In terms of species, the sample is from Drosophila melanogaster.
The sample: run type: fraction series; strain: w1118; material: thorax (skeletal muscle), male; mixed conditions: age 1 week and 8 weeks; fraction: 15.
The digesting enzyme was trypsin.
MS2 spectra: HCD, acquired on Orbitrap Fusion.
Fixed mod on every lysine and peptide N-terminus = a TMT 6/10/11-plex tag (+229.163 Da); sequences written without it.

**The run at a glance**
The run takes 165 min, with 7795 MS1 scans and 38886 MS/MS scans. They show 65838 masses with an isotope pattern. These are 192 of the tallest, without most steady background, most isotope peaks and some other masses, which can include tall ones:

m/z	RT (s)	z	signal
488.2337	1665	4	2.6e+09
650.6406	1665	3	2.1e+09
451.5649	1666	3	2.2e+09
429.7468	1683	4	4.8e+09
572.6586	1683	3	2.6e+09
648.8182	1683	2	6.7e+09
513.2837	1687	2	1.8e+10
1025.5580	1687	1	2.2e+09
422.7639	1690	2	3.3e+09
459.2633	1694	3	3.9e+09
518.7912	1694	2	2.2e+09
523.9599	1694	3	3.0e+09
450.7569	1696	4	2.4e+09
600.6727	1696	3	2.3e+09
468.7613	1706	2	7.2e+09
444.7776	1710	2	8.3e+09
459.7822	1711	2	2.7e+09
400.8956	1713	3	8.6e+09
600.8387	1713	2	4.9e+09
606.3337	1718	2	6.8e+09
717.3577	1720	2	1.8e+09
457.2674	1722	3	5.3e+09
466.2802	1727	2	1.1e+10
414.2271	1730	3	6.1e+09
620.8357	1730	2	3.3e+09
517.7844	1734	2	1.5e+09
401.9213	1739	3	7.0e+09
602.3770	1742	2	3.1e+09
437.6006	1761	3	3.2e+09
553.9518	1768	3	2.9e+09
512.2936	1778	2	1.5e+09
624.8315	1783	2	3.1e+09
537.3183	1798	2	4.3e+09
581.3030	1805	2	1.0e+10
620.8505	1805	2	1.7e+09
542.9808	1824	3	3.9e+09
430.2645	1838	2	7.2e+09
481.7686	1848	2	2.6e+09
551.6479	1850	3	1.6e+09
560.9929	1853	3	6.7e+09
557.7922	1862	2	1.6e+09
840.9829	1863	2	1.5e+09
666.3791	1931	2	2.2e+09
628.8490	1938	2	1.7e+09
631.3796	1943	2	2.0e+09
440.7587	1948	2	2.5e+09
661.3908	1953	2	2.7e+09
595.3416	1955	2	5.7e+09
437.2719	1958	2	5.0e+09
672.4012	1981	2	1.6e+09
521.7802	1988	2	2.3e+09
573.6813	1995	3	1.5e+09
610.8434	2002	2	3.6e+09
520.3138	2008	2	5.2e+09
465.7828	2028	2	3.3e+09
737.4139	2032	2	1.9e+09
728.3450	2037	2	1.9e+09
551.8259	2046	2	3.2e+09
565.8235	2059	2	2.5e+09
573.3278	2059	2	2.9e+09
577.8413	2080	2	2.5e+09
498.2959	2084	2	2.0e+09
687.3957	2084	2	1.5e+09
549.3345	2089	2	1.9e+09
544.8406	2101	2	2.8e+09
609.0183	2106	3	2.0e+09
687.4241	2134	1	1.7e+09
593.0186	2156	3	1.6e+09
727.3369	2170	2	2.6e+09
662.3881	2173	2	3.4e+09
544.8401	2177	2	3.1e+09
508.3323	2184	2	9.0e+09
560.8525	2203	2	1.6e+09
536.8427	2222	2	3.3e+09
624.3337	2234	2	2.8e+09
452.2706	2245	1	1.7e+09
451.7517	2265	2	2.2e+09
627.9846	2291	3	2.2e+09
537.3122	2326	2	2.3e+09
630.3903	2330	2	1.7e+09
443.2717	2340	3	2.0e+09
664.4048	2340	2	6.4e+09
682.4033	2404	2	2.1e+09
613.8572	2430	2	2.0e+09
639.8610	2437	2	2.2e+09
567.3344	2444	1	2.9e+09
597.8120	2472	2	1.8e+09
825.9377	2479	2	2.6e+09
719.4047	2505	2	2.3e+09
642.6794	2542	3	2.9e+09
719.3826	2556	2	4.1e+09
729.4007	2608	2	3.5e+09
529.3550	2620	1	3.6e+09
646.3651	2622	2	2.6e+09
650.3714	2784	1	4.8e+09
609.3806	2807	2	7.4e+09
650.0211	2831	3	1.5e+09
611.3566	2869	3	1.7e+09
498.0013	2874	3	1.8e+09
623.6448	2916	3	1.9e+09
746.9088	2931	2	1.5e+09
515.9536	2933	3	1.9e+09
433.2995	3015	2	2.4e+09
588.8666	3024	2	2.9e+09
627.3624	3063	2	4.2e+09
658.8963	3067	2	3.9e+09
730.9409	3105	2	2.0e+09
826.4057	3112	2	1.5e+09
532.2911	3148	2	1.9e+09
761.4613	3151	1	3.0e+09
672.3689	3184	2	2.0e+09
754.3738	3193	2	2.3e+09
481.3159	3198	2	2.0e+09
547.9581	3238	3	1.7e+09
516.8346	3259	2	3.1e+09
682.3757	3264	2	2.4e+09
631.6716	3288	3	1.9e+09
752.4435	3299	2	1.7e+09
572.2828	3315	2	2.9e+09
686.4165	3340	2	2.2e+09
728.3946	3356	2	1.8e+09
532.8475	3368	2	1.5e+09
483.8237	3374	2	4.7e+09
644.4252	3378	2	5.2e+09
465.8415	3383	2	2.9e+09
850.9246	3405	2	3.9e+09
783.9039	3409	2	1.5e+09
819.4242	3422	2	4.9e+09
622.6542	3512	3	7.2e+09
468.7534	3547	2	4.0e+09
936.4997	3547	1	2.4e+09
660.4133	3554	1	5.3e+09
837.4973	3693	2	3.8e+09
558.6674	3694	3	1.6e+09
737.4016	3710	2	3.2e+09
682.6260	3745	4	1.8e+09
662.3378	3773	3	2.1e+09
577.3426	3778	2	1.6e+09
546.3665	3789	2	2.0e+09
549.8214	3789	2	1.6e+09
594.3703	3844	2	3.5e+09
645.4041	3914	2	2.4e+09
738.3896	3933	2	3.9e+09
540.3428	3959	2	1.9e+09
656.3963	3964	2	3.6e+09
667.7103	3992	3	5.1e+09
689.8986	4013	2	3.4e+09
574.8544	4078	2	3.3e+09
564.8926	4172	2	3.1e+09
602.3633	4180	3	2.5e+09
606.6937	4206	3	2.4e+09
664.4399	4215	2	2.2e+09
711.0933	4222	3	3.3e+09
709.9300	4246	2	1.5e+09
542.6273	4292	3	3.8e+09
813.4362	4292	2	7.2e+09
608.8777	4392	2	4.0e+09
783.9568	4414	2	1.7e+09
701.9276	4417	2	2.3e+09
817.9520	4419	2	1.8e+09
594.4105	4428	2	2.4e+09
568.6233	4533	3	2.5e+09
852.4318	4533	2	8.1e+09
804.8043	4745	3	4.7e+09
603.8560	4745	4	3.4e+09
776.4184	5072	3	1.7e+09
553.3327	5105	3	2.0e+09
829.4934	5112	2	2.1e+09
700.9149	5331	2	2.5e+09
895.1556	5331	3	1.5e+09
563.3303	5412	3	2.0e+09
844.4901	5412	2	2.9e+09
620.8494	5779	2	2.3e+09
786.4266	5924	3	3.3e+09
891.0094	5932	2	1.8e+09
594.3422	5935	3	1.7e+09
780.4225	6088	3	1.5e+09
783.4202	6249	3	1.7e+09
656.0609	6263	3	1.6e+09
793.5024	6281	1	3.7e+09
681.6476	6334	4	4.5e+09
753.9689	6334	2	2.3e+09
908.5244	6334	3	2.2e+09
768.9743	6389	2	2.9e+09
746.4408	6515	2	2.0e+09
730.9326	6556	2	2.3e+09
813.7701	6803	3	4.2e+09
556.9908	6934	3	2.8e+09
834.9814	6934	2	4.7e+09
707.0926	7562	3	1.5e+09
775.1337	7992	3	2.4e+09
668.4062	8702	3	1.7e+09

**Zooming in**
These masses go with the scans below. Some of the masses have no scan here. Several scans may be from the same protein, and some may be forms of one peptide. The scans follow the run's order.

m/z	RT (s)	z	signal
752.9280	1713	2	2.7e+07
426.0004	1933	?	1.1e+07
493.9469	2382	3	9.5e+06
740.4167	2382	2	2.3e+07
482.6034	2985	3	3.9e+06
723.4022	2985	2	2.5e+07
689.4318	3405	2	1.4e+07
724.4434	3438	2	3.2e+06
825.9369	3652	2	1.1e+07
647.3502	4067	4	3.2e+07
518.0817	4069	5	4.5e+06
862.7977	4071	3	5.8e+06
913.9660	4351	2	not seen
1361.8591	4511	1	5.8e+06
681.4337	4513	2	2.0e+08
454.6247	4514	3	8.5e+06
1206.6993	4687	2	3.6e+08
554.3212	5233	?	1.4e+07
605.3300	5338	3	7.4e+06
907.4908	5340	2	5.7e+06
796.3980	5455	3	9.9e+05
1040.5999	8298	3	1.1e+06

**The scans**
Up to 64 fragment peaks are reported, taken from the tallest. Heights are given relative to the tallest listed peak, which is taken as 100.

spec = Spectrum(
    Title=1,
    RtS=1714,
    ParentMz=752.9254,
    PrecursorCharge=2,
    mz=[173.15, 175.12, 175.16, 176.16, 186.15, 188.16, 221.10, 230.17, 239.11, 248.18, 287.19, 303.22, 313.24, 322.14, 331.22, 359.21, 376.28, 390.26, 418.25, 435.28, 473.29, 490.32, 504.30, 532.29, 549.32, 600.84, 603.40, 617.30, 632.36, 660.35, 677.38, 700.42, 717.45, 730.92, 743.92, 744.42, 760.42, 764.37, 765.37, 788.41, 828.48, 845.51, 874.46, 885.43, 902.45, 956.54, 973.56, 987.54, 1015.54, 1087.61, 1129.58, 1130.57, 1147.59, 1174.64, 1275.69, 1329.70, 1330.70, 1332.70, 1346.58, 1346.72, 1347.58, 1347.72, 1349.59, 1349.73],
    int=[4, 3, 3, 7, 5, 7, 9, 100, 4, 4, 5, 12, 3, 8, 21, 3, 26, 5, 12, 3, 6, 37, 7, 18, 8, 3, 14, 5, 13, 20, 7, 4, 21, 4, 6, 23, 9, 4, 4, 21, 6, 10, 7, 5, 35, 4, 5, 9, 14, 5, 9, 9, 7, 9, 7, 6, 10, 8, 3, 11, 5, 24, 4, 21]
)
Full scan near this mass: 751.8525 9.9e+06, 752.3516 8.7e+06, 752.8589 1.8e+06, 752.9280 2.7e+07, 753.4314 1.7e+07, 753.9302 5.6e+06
Ions assigned:
mz,ion
376.28,y_1 +K
490.32,y_2 +N
603.40,y_3 +I
717.45,y_4 +N
845.51,y_5 +Q
973.56,y_6 +Q
1087.61,y_7 +N
1174.64,y_8 +S
331.22,b_1 +T
418.25,b_2 +S
532.29,b_3 +N
660.35,b_4 +Q
788.41,b_5 +Q
902.45,b_6 +N
1015.54,b_7 +I
1129.58,b_8 +N
473.29,y_2-NH3
700.42,y_4-NH3
828.48,y_5-NH3
956.54,y_6-NH3
885.43,b_6-NH3
303.22,a_1
390.26,a_2
504.30,a_3
632.36,a_4
760.42,a_5
874.46,a_6
987.54,a_7
743.92,precursor-H2O 2+
744.42,precursor-NH3 2+
230.17,whole tag
Suggested sequence: TSNQQNINK
Assignment confidence: high, 99%
Not ruled out: none in contention
From: LP20791p (Dmel\CG13124, Q9VL73)

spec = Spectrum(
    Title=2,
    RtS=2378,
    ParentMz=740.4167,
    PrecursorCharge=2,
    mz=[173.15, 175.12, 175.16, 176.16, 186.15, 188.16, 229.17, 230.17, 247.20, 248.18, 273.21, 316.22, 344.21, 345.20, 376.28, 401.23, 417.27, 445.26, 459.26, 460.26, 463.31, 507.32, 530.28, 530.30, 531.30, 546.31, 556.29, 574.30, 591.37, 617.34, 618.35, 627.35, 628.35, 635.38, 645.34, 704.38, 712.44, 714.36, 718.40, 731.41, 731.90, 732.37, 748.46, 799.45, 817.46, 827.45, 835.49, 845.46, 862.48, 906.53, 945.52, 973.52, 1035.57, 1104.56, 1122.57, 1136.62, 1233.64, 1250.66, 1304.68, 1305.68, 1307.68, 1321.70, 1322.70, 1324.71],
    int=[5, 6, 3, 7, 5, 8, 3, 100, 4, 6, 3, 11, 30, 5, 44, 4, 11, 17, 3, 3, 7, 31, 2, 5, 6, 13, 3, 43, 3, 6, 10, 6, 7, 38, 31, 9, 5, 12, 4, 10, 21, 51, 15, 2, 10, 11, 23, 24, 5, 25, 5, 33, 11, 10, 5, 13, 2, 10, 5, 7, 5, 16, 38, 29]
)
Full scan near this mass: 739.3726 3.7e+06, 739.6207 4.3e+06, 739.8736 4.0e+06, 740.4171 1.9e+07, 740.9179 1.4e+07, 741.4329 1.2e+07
Ions assigned:
mz,ion
376.28,y_1 +K
507.32,y_2 +M
635.38,y_3 +Q
748.46,y_4 +I
835.49,y_5 +S
906.53,y_6 +A
1035.57,y_7 +E
1136.62,y_8 +T
344.21,b_1 +N
445.26,b_2 +T
574.30,b_3 +E
645.34,b_4 +A
732.37,b_5 +S
845.46,b_6 +I
973.52,b_7 +Q
1104.56,b_8 +M
618.35,y_3-NH3
556.29,b_3-H2O
714.36,b_5-H2O
827.45,b_6-H2O
316.22,a_1
417.27,a_2
546.31,a_3
617.34,a_4
704.38,a_5
817.46,a_6
945.52,a_7
731.41,precursor-H2O 2+
731.90,precursor-NH3 2+
230.17,whole tag
Suggested sequence: NTEASIQMK
Assignment confidence: high, 99%
Not ruled out: none in contention
From: GEO07678p1 (Npc2b, Q9VFN7)

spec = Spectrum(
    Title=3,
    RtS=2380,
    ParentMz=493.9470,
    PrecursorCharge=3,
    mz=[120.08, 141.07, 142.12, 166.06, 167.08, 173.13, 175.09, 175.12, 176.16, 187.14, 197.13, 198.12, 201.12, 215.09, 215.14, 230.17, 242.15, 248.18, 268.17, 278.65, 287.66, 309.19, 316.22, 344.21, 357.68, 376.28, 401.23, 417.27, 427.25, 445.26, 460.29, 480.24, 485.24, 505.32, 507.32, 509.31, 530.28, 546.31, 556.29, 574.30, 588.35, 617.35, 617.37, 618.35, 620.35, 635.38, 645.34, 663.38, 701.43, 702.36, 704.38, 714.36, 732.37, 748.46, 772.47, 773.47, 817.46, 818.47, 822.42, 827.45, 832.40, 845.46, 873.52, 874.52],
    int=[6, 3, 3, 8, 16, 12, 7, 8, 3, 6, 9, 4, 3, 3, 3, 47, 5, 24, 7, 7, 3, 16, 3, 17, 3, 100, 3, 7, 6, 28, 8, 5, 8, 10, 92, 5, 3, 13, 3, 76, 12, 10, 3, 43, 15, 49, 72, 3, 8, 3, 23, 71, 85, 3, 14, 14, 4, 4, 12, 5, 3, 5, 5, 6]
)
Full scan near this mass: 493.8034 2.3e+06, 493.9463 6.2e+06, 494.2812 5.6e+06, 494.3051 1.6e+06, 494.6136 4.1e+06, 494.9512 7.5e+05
The same neutral mass as scan 2, at another charge and at about the same time. Recurring here: scan 2's b_3, b_4, b_5, b_6, y_1, y_2, y_3 and y_4.
Ions assigned:
mz,ion
376.28,y_1 +K
507.32,y_2 +M
635.38,y_3 +Q
748.46,y_4 +I
344.21,b_1 +N
445.26,b_2 +T
574.30,b_3 +E
645.34,b_4 +A
732.37,b_5 +S
845.46,b_6 +I
617.37,y_3-H2O
618.35,y_3-NH3
818.47,y_5-NH3
427.25,b_2-H2O
556.29,b_3-H2O
714.36,b_5-H2O
827.45,b_6-H2O
316.22,a_1
417.27,a_2
546.31,a_3
617.35,a_4
704.38,a_5
817.46,a_6
173.13,int(SI-CO)
201.12,int(SI)
242.15,int(IQ)
230.17,whole tag
Suggested sequence: NTEASIQMK
Assignment confidence: high, 99%
Not ruled out: none in contention
From: GEO07678p1 (Npc2b, Q9VFN7)

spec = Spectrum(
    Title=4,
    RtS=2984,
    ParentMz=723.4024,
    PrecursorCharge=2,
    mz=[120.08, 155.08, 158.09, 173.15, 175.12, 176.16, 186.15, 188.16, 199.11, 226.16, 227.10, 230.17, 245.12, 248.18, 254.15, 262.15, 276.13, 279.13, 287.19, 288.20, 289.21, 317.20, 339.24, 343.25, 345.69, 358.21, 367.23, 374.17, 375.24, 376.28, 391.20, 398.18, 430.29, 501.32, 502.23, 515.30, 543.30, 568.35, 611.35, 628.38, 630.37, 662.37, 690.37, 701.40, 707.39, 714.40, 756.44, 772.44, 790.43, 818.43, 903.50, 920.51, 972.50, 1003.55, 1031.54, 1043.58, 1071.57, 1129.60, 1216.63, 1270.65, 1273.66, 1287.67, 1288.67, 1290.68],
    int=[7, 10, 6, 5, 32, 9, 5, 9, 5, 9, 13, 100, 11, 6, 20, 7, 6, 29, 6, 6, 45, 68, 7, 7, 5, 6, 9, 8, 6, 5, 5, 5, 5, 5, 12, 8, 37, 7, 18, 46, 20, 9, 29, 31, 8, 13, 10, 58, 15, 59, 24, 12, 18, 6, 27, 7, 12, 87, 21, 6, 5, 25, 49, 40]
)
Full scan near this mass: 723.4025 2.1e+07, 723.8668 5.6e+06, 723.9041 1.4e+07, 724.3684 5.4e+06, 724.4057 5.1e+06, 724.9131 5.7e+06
Ions assigned:
mz,ion
175.12,y_1 +R
262.15,y_2 +S
375.24,y_3 +I
628.38,y_6 +PGV
756.44,y_7 +Q
903.50,y_8 +F
1129.60,y_10 +PE
317.20,b_1 +S
543.30,b_3 +PE
690.37,b_4 +F
818.43,b_5 +Q
972.50,b_7 +PG
1071.57,b_8 +V
158.09,y_1-NH3
245.12,y_2-NH3
358.21,y_3-NH3
611.35,y_6-NH3
289.21,a_1
515.30,a_3
662.37,a_4
790.43,a_5
1043.58,a_8
714.40,precursor-H2O 2+
155.08,int(PG)
199.11,int(PE-CO)
227.10,int(PE)
254.15,int(PGV)
276.13,int(FQ)
367.23,int(PGVI)
374.17,int(PEF)
502.23,int(PEFQ)
120.08,immonium F
230.17,whole tag
Suggested sequence: SPEFQPGVISR
Assignment confidence: high, 99%
Not ruled out: none in contention
From: LP20791p (Dmel\CG13124, Q9VL73)

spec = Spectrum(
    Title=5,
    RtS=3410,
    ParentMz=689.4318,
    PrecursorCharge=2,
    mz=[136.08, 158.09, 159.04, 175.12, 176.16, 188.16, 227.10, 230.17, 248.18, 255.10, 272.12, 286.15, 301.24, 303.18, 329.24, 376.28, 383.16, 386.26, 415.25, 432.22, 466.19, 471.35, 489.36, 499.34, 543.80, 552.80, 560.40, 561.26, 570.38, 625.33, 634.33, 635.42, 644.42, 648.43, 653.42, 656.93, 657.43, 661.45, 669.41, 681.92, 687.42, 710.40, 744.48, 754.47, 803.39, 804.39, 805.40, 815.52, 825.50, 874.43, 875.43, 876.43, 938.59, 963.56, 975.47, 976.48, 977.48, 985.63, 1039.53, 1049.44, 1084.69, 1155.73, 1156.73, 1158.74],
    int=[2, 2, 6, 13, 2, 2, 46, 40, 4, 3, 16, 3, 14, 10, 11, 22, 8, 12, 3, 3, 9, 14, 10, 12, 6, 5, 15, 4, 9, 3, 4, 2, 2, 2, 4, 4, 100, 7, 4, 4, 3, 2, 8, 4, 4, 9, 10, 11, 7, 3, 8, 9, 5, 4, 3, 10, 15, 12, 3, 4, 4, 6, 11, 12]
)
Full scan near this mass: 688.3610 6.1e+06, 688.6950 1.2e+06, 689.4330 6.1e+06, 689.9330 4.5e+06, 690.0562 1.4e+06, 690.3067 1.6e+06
Ions assigned:
mz,ion
376.28,y_1 +K
489.36,y_2 +I
560.40,y_3 +A
661.45,y_4 +T
329.24,b_1 +V
386.26,b_2 +G
499.34,b_3 +I
570.38,b_4 +A
644.42,y_4-NH3
744.48,y_5-CH4SO
815.52,y_6-CH4SO
985.63,y_8-CH4SO
653.42,b_5-CH4SO
754.47,b_6-CH4SO
825.50,b_7-CH4SO
938.59,b_8-CH4SO
301.24,a_1
471.35,a_3
657.43,precursor-CH4SO 2+
230.17,whole tag
Suggested sequence: VGIAM(+15.99)TAIK
Assignment confidence: high, 99%
Not ruled out: none in contention
From: Small ribosomal subunit protein uS13 (RpS18, P41094)

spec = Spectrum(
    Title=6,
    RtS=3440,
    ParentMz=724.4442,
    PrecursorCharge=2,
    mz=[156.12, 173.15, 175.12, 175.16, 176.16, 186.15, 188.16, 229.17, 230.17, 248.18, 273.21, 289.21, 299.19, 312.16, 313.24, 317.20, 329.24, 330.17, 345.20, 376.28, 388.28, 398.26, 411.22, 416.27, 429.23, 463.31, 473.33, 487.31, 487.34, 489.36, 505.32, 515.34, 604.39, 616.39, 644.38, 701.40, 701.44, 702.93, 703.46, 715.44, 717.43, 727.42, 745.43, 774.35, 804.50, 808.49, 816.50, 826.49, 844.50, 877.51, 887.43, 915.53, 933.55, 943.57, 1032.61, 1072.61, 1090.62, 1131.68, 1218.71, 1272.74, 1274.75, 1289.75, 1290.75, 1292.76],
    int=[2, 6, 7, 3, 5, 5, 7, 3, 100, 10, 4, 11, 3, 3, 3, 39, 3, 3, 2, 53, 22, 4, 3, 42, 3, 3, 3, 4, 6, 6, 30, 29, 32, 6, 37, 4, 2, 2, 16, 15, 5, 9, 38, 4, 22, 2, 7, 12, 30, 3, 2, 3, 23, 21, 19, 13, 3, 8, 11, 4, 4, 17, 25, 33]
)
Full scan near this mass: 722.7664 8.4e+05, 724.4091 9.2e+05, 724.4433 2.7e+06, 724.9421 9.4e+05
Ions assigned:
mz,ion
376.28,y_1 +K
505.32,y_2 +E
604.39,y_3 +V
703.46,y_4 +V
804.50,y_5 +T
933.55,y_6 +E
1032.61,y_7 +V
1131.68,y_8 +V
317.20,b_1 +S
416.27,b_2 +V
515.34,b_3 +V
644.38,b_4 +E
745.43,b_5 +T
844.50,b_6 +V
943.57,b_7 +V
1072.61,b_8 +E
487.31,y_2-H2O
915.53,y_6-H2O
398.26,b_2-H2O
727.42,b_5-H2O
826.49,b_6-H2O
289.21,a_1
388.28,a_2
487.34,a_3
616.39,a_4
717.43,a_5
816.50,a_6
715.44,precursor-H2O 2+
312.16,int(VET-H2O)
330.17,int(VET)
429.23,int(VVET)
230.17,whole tag
Suggested sequence: SVVETVVEK
Assignment confidence: high, 99%
Not ruled out: none in contention
From: Muscle-specific protein 300 kDa, isoform G (Msp300, M9MRJ4)

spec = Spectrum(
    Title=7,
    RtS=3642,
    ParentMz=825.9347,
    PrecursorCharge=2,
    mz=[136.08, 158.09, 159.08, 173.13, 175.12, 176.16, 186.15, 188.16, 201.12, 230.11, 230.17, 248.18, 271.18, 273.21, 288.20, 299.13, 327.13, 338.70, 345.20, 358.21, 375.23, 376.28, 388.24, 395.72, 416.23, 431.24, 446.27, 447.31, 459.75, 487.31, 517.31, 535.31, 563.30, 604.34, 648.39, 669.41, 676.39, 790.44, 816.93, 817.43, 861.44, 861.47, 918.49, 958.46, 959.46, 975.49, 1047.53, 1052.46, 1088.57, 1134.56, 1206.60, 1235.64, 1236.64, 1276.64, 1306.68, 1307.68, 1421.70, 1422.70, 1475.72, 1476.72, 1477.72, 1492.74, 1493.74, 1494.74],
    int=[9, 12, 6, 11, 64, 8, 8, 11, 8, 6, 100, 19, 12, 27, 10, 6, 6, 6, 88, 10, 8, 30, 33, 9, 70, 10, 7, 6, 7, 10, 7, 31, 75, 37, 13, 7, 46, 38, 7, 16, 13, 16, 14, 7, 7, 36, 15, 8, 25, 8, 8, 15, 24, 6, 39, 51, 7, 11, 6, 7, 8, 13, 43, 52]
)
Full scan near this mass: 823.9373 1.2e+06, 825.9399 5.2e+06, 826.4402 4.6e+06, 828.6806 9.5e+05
Ions assigned:
mz,ion
175.12,y_1 +R
288.20,y_2 +I
375.23,y_3 +S
446.27,y_4 +A
517.31,y_5 +A
604.34,y_6 +S
861.44,y_9 +AGE
975.49,y_10 +N
1088.57,y_11 +L
1235.64,y_12 +F
1306.68,y_13 +A
345.20,b_1 +D
416.23,b_2 +A
563.30,b_3 +F
676.39,b_4 +L
790.44,b_5 +N
861.47,b_6 +A
918.49,b_7 +G
1047.53,b_8 +E
1134.56,b_9 +S
1276.64,b_11 +AA
158.09,y_1-NH3
271.18,y_2-NH3
358.21,y_3-NH3
958.46,y_10-NH3
388.24,a_2
535.31,a_3
648.39,a_4
816.93,precursor-H2O 2+
817.43,precursor-NH3 2+
159.08,int(SA)
173.13,int(SI-CO)
201.12,int(SI)
230.11,int(SAA)
230.17,whole tag
959.46,y_10-NH3 iso1
1307.68,y_13 iso1
Suggested sequence: DAFLNAGESAASIR
Assignment confidence: high, 99%
Not ruled out: none in contention
From: LP20791p (Dmel\CG13124, Q9VL73)

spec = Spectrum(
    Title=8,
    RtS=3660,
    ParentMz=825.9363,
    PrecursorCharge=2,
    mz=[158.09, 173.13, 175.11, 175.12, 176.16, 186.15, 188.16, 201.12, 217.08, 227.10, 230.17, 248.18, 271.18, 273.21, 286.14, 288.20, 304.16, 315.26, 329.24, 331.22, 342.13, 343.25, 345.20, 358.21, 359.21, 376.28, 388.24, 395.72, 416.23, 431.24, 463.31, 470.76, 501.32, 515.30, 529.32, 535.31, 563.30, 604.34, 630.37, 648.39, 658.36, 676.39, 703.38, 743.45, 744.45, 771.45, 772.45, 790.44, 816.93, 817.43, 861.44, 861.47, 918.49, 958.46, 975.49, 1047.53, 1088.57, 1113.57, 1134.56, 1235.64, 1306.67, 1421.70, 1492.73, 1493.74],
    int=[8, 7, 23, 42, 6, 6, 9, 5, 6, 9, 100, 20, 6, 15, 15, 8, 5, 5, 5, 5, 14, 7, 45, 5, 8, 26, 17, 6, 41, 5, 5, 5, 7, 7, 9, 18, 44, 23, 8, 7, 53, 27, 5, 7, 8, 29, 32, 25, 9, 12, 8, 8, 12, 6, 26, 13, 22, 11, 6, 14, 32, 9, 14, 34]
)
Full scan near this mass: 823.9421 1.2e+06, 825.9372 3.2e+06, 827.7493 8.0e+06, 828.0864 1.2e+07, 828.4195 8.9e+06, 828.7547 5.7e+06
Same precursor as scan 7 and at about the same time. Shared peaks include scan 7's y_1, y_2, y_6, y_9, y_10, y_11, y_12 and y_13.
Ions assigned:
mz,ion
175.12,y_1 +R
288.20,y_2 +I
604.34,y_6
861.44,y_9 +AGE
975.49,y_10 +N
1088.57,y_11 +L
1235.64,y_12 +F
1306.67,y_13 +A
345.20,b_1 +D
416.23,b_2 +A
563.30,b_3 +F
676.39,b_4 +L
790.44,b_5 +N
861.47,b_6 +A
918.49,b_7 +G
1047.53,b_8 +E
1134.56,b_9 +S
158.09,y_1-NH3
271.18,y_2-NH3
358.21,y_3-NH3
958.46,y_10-NH3
388.24,a_2
535.31,a_3
648.39,a_4
816.93,precursor-H2O 2+
817.43,precursor-NH3 2+
173.13,int(SI-CO)
201.12,int(SI)
217.08,int(ES)
230.17,whole tag
Suggested sequence: DAFLNAGESAASIR
Assignment confidence: high, 99%
Not ruled out: none in contention
From: LP20791p (Dmel\CG13124, Q9VL73)

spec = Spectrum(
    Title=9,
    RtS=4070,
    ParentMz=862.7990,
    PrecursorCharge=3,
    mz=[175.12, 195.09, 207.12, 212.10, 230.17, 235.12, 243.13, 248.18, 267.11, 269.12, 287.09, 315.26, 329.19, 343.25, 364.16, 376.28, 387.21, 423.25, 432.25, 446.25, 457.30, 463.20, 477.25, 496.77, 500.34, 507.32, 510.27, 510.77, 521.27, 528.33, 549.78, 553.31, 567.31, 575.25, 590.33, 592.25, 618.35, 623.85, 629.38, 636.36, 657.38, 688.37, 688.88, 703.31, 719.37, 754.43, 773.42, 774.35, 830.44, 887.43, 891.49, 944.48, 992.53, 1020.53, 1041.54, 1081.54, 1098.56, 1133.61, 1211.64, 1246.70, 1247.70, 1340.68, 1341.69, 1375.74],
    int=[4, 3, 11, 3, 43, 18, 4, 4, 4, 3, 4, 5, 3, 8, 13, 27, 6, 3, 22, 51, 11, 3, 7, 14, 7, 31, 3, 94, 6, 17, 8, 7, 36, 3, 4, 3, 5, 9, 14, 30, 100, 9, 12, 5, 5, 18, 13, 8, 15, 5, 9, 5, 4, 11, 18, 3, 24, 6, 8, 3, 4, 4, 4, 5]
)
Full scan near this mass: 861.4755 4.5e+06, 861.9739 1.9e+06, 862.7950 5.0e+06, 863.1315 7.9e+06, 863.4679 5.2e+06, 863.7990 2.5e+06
Ions assigned:
mz,ion
376.28,y_1 +K
507.32,y_2 +M
636.36,y_3 +E
773.42,y_4 +H
387.21,y_4 2+
830.44,y_5 +G
944.48,y_6 +N
1041.54,y_7 +P
521.27,y_7 2+
1098.56,y_8 +G
549.78,y_8 2+
1211.64,y_9 +L
1340.68,y_10 +E
343.25,b_1 +L
457.30,b_2 +N
528.33,b_3 +A
657.38,b_4 +E
754.43,b_5 +P
891.49,b_6 +H
446.25,b_6 2+
1020.53,b_7 +E
510.77,b_7 2+
1133.61,b_8 +L
567.31,b_8 2+
1246.70,b_9 +L
623.85,b_9 2+
1375.74,b_10 +E
688.37,b_10 2+
618.35,y_3-H2O
1081.54,y_8-NH3
315.26,a_1
500.34,a_3
629.38,a_4
992.53,a_7
195.09,int(GH)
207.12,int(PH-CO)
212.10,int(PN)
235.12,int(PH)
243.13,int(EL)
267.11,int(HE)
269.12,int(GPN)
364.16,int(EPH)
477.25,int(PHEL)
590.33,int(PHELL)
719.37,int(PHELLE)
230.17,whole tag
688.88,b_10 2+ iso1
1247.70,b_9 iso1
1341.69,y_10 iso1
Suggested sequence: LNAEPHELLELGPNGHEMK
Assignment confidence: high, 99%
Not ruled out: none in contention
From: Amino acid transporter (Eaat1, A0A6H2EJK0)

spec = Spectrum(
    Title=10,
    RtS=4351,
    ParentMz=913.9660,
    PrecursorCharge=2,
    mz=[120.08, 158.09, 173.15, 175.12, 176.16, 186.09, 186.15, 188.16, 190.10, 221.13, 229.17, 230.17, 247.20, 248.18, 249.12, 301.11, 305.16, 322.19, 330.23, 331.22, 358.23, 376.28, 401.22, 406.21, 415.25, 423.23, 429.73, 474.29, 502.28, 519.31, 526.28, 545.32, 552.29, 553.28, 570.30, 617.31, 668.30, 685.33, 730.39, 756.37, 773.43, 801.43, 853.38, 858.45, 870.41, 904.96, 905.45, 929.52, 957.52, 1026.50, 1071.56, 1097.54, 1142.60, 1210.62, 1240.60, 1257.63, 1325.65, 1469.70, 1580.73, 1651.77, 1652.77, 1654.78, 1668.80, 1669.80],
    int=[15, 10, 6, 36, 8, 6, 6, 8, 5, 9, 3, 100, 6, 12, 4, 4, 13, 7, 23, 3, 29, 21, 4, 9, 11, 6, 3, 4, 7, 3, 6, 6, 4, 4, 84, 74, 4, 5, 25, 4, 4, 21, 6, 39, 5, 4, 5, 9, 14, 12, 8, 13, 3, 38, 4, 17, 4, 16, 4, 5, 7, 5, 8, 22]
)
Ions assigned:
mz,ion
175.12,y_1 +R
322.19,y_2 +F
423.23,y_3 +T
570.30,y_4 +F
685.33,y_5 +D
756.37,y_6 +A
870.41,y_7 +N
1026.50,y_9 +GV
1097.54,y_10 +A
1210.62,y_11 +L
1325.65,y_12 +D
1469.70,y_14 +GS
358.23,b_1 +Q
415.25,b_2 +G
502.28,b_3 +S
617.31,b_4 +D
730.39,b_5 +L
801.43,b_6 +A
858.45,b_7 +G
957.52,b_8 +V
1071.56,b_9 +N
1142.60,b_10 +A
1257.63,b_11 +D
158.09,y_1-NH3
305.16,y_2-NH3
406.21,y_3-NH3
552.29,y_4-H2O
553.28,y_4-NH3
668.30,y_5-NH3
853.38,y_7-NH3
1240.60,b_11-NH3
330.23,a_1
474.29,a_3
773.43,a_6
929.52,a_8
904.96,precursor-H2O 2+
905.45,precursor-NH3 2+
186.09,int(NA)
221.13,int(FT-CO)
249.12,int(FT)
301.11,int(NAD)
120.08,immonium F
230.17,whole tag
Suggested sequence: QGSDLAGVNADFTFR
Assignment confidence: high, 99%
Not ruled out: none in contention
From: Suppressor of fused homolog (Su(fu), Q9VG38)

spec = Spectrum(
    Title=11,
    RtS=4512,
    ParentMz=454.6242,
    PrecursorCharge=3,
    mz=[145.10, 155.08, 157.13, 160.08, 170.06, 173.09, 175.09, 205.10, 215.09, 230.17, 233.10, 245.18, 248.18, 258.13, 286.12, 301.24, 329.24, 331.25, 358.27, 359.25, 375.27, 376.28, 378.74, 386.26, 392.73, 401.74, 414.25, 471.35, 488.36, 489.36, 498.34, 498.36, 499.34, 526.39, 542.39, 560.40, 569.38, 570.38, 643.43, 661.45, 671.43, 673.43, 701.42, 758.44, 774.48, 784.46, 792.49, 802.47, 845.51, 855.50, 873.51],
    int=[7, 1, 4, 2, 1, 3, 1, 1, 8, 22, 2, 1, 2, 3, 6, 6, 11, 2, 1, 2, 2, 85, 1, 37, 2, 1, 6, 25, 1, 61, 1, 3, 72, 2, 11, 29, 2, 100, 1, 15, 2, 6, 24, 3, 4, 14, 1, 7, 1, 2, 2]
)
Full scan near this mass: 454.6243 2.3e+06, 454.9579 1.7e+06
Compared with scan 5, this peptide measures about 16.00 Da lighter. The peaks in common include that scan's b_1, b_2, b_3, b_4, y_1, y_2, y_3 and y_4.
Ions assigned:
mz,ion
376.28,y_1 +K
489.36,y_2 +I
245.18,y_2 2+
560.40,y_3 +A
661.45,y_4 +T
792.49,y_5 +M
329.24,b_1 +V
386.26,b_2 +G
499.34,b_3 +I
570.38,b_4 +A
701.42,b_5 +M
802.47,b_6 +T
873.51,b_7 +A
359.25,y_1-NH3
542.39,y_3-H2O
643.43,y_4-H2O
774.48,y_5-H2O
845.51,y_6-H2O
784.46,b_6-H2O
855.50,b_7-H2O
301.24,a_1
358.27,a_2
471.35,a_3
673.43,a_5
145.10,int(TA-CO)
155.08,int(TA-H2O)
173.09,int(TA)
205.10,int(MT-CO)
215.09,int(MT-H2O)
233.10,int(MT)
230.17,whole tag
Suggested sequence: VGIAMTAIK
Assignment confidence: high, 99%
Not ruled out: none in contention
From: Small ribosomal subunit protein uS13 (RpS18, P41094)

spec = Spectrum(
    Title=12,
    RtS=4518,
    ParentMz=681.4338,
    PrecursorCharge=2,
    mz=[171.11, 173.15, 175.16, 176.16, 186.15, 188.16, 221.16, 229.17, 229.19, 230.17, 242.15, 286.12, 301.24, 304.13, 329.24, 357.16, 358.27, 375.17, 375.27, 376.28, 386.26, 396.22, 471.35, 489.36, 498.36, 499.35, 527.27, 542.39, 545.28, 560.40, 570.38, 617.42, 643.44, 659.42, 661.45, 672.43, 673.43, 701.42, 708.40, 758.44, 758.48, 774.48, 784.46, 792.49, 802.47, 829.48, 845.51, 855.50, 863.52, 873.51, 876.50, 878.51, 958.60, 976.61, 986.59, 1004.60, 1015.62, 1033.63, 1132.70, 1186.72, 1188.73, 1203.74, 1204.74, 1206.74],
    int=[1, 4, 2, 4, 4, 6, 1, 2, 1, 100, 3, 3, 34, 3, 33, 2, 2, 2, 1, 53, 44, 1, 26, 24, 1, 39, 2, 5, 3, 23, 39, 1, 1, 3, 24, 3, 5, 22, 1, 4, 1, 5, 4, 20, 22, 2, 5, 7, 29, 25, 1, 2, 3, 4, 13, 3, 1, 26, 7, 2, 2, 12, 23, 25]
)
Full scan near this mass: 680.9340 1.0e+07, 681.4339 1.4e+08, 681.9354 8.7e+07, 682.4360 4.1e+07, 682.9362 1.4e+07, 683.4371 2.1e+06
Same neutral mass as scan 11, in a different charge state and at about the same time. Recurring here: scan 11's b_5, b_6, b_7, y_1, y_2, y_3, y_4 and y_5.
Ions assigned:
mz,ion
376.28,y_1 +K
489.36,y_2 +I
560.40,y_3 +A
661.45,y_4 +T
792.49,y_5 +M
863.52,y_6 +A
976.61,y_7 +I
1033.63,y_8 +G
329.24,b_1 +V
386.26,b_2 +G
499.35,b_3 +I
570.38,b_4 +A
701.42,b_5 +M
802.47,b_6 +T
873.51,b_7 +A
986.59,b_8 +I
542.39,y_3-H2O
643.44,y_4-H2O
774.48,y_5-H2O
845.51,y_6-H2O
958.60,y_7-H2O
1015.62,y_8-H2O
784.46,b_6-H2O
855.50,b_7-H2O
301.24,a_1
358.27,a_2
471.35,a_3
673.43,a_5
672.43,precursor-H2O 2+
171.11,int(GI)
242.15,int(GIA)
286.12,int(AMT-H2O)
304.13,int(AMT)
375.17,int(AMTA)
230.17,whole tag
Suggested sequence: VGIAMTAIK
Assignment confidence: high, 99%
Not ruled out: none in contention
From: Small ribosomal subunit protein uS13 (RpS18, P41094)

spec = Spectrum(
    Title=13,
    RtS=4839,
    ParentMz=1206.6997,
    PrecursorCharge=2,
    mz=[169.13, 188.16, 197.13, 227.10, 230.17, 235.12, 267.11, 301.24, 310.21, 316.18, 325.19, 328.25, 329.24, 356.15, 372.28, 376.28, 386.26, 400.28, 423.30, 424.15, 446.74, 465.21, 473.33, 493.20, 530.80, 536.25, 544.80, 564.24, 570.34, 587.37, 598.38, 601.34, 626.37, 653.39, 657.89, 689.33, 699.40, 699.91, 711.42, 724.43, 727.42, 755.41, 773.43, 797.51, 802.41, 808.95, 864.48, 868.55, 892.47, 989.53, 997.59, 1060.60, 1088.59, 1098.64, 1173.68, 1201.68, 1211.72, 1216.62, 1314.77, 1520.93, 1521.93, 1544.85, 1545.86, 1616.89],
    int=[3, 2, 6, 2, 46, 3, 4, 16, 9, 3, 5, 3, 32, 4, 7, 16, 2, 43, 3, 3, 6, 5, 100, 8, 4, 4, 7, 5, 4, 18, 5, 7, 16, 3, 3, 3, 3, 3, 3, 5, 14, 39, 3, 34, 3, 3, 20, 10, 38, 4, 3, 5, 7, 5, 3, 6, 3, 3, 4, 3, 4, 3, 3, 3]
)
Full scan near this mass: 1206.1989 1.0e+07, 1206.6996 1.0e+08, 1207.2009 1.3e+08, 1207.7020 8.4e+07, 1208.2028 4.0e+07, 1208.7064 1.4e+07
Ions assigned:
mz,ion
376.28,y_1 +K
473.33,y_2 +P
587.37,y_3 +N
797.51,y_5 +PL
868.55,y_6 +A
997.59,y_7 +E
1098.64,y_8 +T
1211.72,y_9 +L
1520.93,y_12 +PVL
329.24,b_1 +V
400.28,b_2 +A
626.37,b_4 +PE
755.41,b_5 +E
892.47,b_6 +H
989.53,b_7 +P
1088.59,b_8 +V
1201.68,b_9 +L
601.34,b_9 2+
1314.77,b_10 +L
657.89,b_10 2+
1544.85,b_12 +TE
570.34,y_3-NH3
699.40,b_11-H2O 2+
301.24,a_1
372.28,a_2
598.38,a_4
727.42,a_5
864.48,a_6
1060.60,a_8
1173.68,a_9
169.13,int(PV-CO)
197.13,int(PV)
227.10,int(PE)
235.12,int(HP)
267.11,int(EH)
310.21,int(PVL)
325.19,int(PLN)
356.15,int(PEE)
423.30,int(PVLL)
493.20,int(PEEH)
653.39,int(PVLLTE)
689.33,int(PEEHPV)
230.17,whole tag
699.91,b_11-H2O 2+ iso1
1521.93,y_12 iso1
1545.86,b_12 iso1
Suggested sequence: VAPEEHPVLLTEAPLNPK
Assignment confidence: high, 99%
Not ruled out: none in contention
From: Actin-87E (Act87E, P10981) (or a close relative)

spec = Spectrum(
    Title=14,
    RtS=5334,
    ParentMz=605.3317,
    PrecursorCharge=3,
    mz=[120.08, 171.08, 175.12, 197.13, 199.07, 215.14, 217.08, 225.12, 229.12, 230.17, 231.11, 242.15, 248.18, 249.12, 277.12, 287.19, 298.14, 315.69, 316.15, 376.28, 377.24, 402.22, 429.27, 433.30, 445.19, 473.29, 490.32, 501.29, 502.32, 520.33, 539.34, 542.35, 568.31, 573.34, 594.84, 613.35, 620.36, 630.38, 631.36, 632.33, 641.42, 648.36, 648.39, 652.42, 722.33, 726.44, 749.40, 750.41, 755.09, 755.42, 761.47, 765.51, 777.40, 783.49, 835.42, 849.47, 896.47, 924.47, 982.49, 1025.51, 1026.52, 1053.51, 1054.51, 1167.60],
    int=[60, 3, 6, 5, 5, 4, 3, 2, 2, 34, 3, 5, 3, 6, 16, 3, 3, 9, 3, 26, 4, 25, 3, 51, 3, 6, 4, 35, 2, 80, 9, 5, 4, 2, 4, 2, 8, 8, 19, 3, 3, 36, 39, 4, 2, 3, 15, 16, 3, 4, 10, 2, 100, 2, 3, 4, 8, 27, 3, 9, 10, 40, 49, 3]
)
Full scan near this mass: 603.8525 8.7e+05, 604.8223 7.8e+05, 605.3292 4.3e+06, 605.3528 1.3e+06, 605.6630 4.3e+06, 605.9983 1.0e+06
Ions assigned:
mz,ion
376.28,y_1 +K
433.30,y_2 +G
520.33,y_3 +S
648.39,y_4 +Q
761.47,y_5 +I
287.19,b_1 +G
402.22,b_2 +D
501.29,b_3 +V
648.36,b_4 +F
777.40,b_5 +E
924.47,b_6 +F
1053.51,b_7 +E
502.32,y_3-H2O
630.38,y_4-H2O
631.36,y_4-NH3
315.69,y_4-H2O 2+
473.29,a_3
620.36,a_4
749.40,a_5
896.47,a_6
1025.51,a_7
242.15,int(IQ)
249.12,int(FE-CO)
277.12,int(FE)
120.08,immonium F
230.17,whole tag
1026.52,a_7 iso1
1054.51,b_7 iso1
Suggested sequence: GDVFEFEIQSGK
Assignment confidence: high, 99%
Not ruled out: none in contention
From: Putative ferric-chelate reductase 1 homolog (CG8399, Q8MSU3)

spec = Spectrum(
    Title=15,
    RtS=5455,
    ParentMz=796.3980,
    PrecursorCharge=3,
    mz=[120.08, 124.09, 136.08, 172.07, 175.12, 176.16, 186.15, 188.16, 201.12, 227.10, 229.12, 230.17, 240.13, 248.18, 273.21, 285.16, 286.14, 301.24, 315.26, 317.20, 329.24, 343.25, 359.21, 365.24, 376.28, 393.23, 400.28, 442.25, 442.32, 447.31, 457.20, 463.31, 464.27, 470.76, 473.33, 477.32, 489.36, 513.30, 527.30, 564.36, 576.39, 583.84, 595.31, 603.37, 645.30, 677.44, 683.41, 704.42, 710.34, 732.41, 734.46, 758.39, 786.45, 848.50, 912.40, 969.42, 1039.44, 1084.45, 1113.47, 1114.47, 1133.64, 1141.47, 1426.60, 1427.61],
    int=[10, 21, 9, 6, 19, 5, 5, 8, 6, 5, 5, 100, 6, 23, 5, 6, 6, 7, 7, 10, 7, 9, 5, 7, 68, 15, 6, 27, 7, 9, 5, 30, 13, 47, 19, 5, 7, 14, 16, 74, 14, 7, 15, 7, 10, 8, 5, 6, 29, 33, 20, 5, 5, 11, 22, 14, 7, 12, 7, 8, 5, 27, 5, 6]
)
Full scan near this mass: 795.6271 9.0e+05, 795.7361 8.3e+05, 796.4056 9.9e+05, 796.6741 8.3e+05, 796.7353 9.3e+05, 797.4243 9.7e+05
Ions assigned:
mz,ion
376.28,y_1 +K
463.31,y_2 +S
564.36,y_3 +T
677.44,y_4 +I
734.46,y_5 +G
848.50,y_6 +N
1133.64,y_9 +GDL
317.20,b_1 +S
464.27,b_2 +F
595.31,b_3 +M
710.34,b_4 +D
912.40,b_6 +SD
969.42,b_7 +G
1084.45,b_8 +D
1141.47,b_9 +G
1426.60,b_12 +IGD
1113.47,a_9
285.16,int(LNG)
286.14,int(DGI)
120.08,immonium F
230.17,whole tag
1114.47,a_9 iso1
1427.61,b_12 iso1
Suggested sequence: SFMDSDGDGIGDLNGITSK
Assignment confidence: high, 99%
Not ruled out: none in contention
From: alpha-glucosidase (Mal-A7, A1Z7F2)

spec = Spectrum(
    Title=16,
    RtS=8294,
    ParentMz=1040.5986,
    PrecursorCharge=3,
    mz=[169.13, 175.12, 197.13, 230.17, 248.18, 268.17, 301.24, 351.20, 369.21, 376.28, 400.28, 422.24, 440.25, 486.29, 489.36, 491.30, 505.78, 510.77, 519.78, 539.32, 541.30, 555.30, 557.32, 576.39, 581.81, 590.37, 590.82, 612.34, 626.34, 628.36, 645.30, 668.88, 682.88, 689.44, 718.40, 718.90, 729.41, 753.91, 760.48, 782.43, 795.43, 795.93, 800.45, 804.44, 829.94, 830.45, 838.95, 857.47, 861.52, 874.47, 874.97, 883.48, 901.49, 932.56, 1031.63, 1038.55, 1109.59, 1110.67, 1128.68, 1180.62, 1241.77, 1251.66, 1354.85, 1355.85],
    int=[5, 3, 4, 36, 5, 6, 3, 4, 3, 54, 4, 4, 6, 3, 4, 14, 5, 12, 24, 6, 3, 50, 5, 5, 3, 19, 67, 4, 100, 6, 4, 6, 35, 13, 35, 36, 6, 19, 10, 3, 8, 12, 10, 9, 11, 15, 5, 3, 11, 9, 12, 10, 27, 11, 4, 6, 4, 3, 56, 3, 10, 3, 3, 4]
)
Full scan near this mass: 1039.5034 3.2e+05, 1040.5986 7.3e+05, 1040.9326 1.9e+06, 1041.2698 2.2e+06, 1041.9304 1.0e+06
Ions assigned:
mz,ion
376.28,y_1 +K
491.30,y_2 +D
590.37,y_3 +V
689.44,y_4 +V
760.48,y_5 +A
861.52,y_6 +T
932.56,y_7 +A
1031.63,y_8 +V
1128.68,y_9 +P
1241.77,y_10 +L
1354.85,y_11 +L
486.29,b_3 +ANA
557.32,b_4 +A
628.36,b_5 +A
729.41,b_6 +T
800.45,b_7 +A
901.49,b_8 +T
1038.55,b_9 +H
519.78,b_9 2+
1109.59,b_10 +A
555.30,b_10 2+
1180.62,b_11 +A
590.82,b_11 2+
1251.66,b_12 +A
626.34,b_12 2+
682.88,b_13 2+ +L
718.40,b_14 2+ +A
753.91,b_15 2+ +A
804.44,b_16 2+ +T
1110.67,y_9-H2O
539.32,b_4-H2O
782.43,b_7-H2O
510.77,b_9-H2O 2+
581.81,b_11-H2O 2+
795.43,b_16-H2O 2+
838.95,b_17-H2O 2+
874.47,b_18-H2O 2+
169.13,int(PV-CO)
197.13,int(PV)
268.17,int(PVA)
369.21,int(PVAT)
440.25,int(PVATA)
230.17,whole tag
718.90,b_14 2+ iso1
795.93,b_16-H2O 2+ iso1
874.97,b_18-H2O 2+ iso1
1355.85,y_11 iso1
Suggested sequence: ANAAATATHAAALAATSALLPVATAVVDK
Assignment confidence: high, 99%
Not ruled out: none in contention
From: Muscle-specific protein 300 kDa, isoform G (Msp300, M9MRJ4)

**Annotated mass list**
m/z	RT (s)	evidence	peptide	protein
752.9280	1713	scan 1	TSNQQNINK	LP20791p (Q9VL73)
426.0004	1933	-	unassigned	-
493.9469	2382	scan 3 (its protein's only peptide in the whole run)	NTEASIQMK	Npc2b (rests on one peptide)
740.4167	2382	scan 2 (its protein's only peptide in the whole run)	NTEASIQMK	Npc2b (rests on one peptide)
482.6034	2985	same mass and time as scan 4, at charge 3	SPEFQPGVISR	LP20791p (Q9VL73)
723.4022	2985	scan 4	SPEFQPGVISR	LP20791p (Q9VL73)
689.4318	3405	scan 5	VGIAM(+15.99)TAIK	RpS18
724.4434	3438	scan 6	SVVETVVEK	Msp300
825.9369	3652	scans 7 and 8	DAFLNAGESAASIR	LP20791p (Q9VL73)
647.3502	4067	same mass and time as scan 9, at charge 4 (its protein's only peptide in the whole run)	LNAEPHELLELGPNGHEMK	Eaat1 (rests on one peptide)
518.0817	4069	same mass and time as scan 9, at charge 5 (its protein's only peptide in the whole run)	LNAEPHELLELGPNGHEMK	Eaat1 (rests on one peptide)
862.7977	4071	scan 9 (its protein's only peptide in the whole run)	LNAEPHELLELGPNGHEMK	Eaat1 (rests on one peptide)
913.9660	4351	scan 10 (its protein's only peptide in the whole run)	QGSDLAGVNADFTFR	Su(fu) (rests on one peptide)
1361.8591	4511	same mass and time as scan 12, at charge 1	VGIAMTAIK	RpS18
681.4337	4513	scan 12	VGIAMTAIK	RpS18
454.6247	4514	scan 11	VGIAMTAIK	RpS18
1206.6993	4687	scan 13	VAPEEHPVLLTEAPLNPK	Act87E (or a close relative)
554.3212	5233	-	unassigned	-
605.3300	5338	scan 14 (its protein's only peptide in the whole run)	GDVFEFEIQSGK	CG8399 (rests on one peptide)
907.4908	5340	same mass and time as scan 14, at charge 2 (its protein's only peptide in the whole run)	GDVFEFEIQSGK	CG8399 (rests on one peptide)
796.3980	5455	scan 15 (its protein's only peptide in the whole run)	SFMDSDGDGIGDLNGITSK	Mal-A7 (rests on one peptide)
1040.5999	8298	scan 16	ANAAATATHAAALAATSALLPVATAVVDK	Msp300

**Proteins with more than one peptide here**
- Scans 1, 4, 7 and 8: 3 peptides of LP20791p (Dmel\CG13124, Q9VL73). These scans cover residues 26-36, 43-51 and 468-481 of its 510 residues.
- Scans 6 and 16: 2 peptides of Muscle-specific protein 300 kDa, isoform G (Msp300, M9MRJ4). These scans cover residues 1339-1347 and 9394-9422 of its 13540 residues.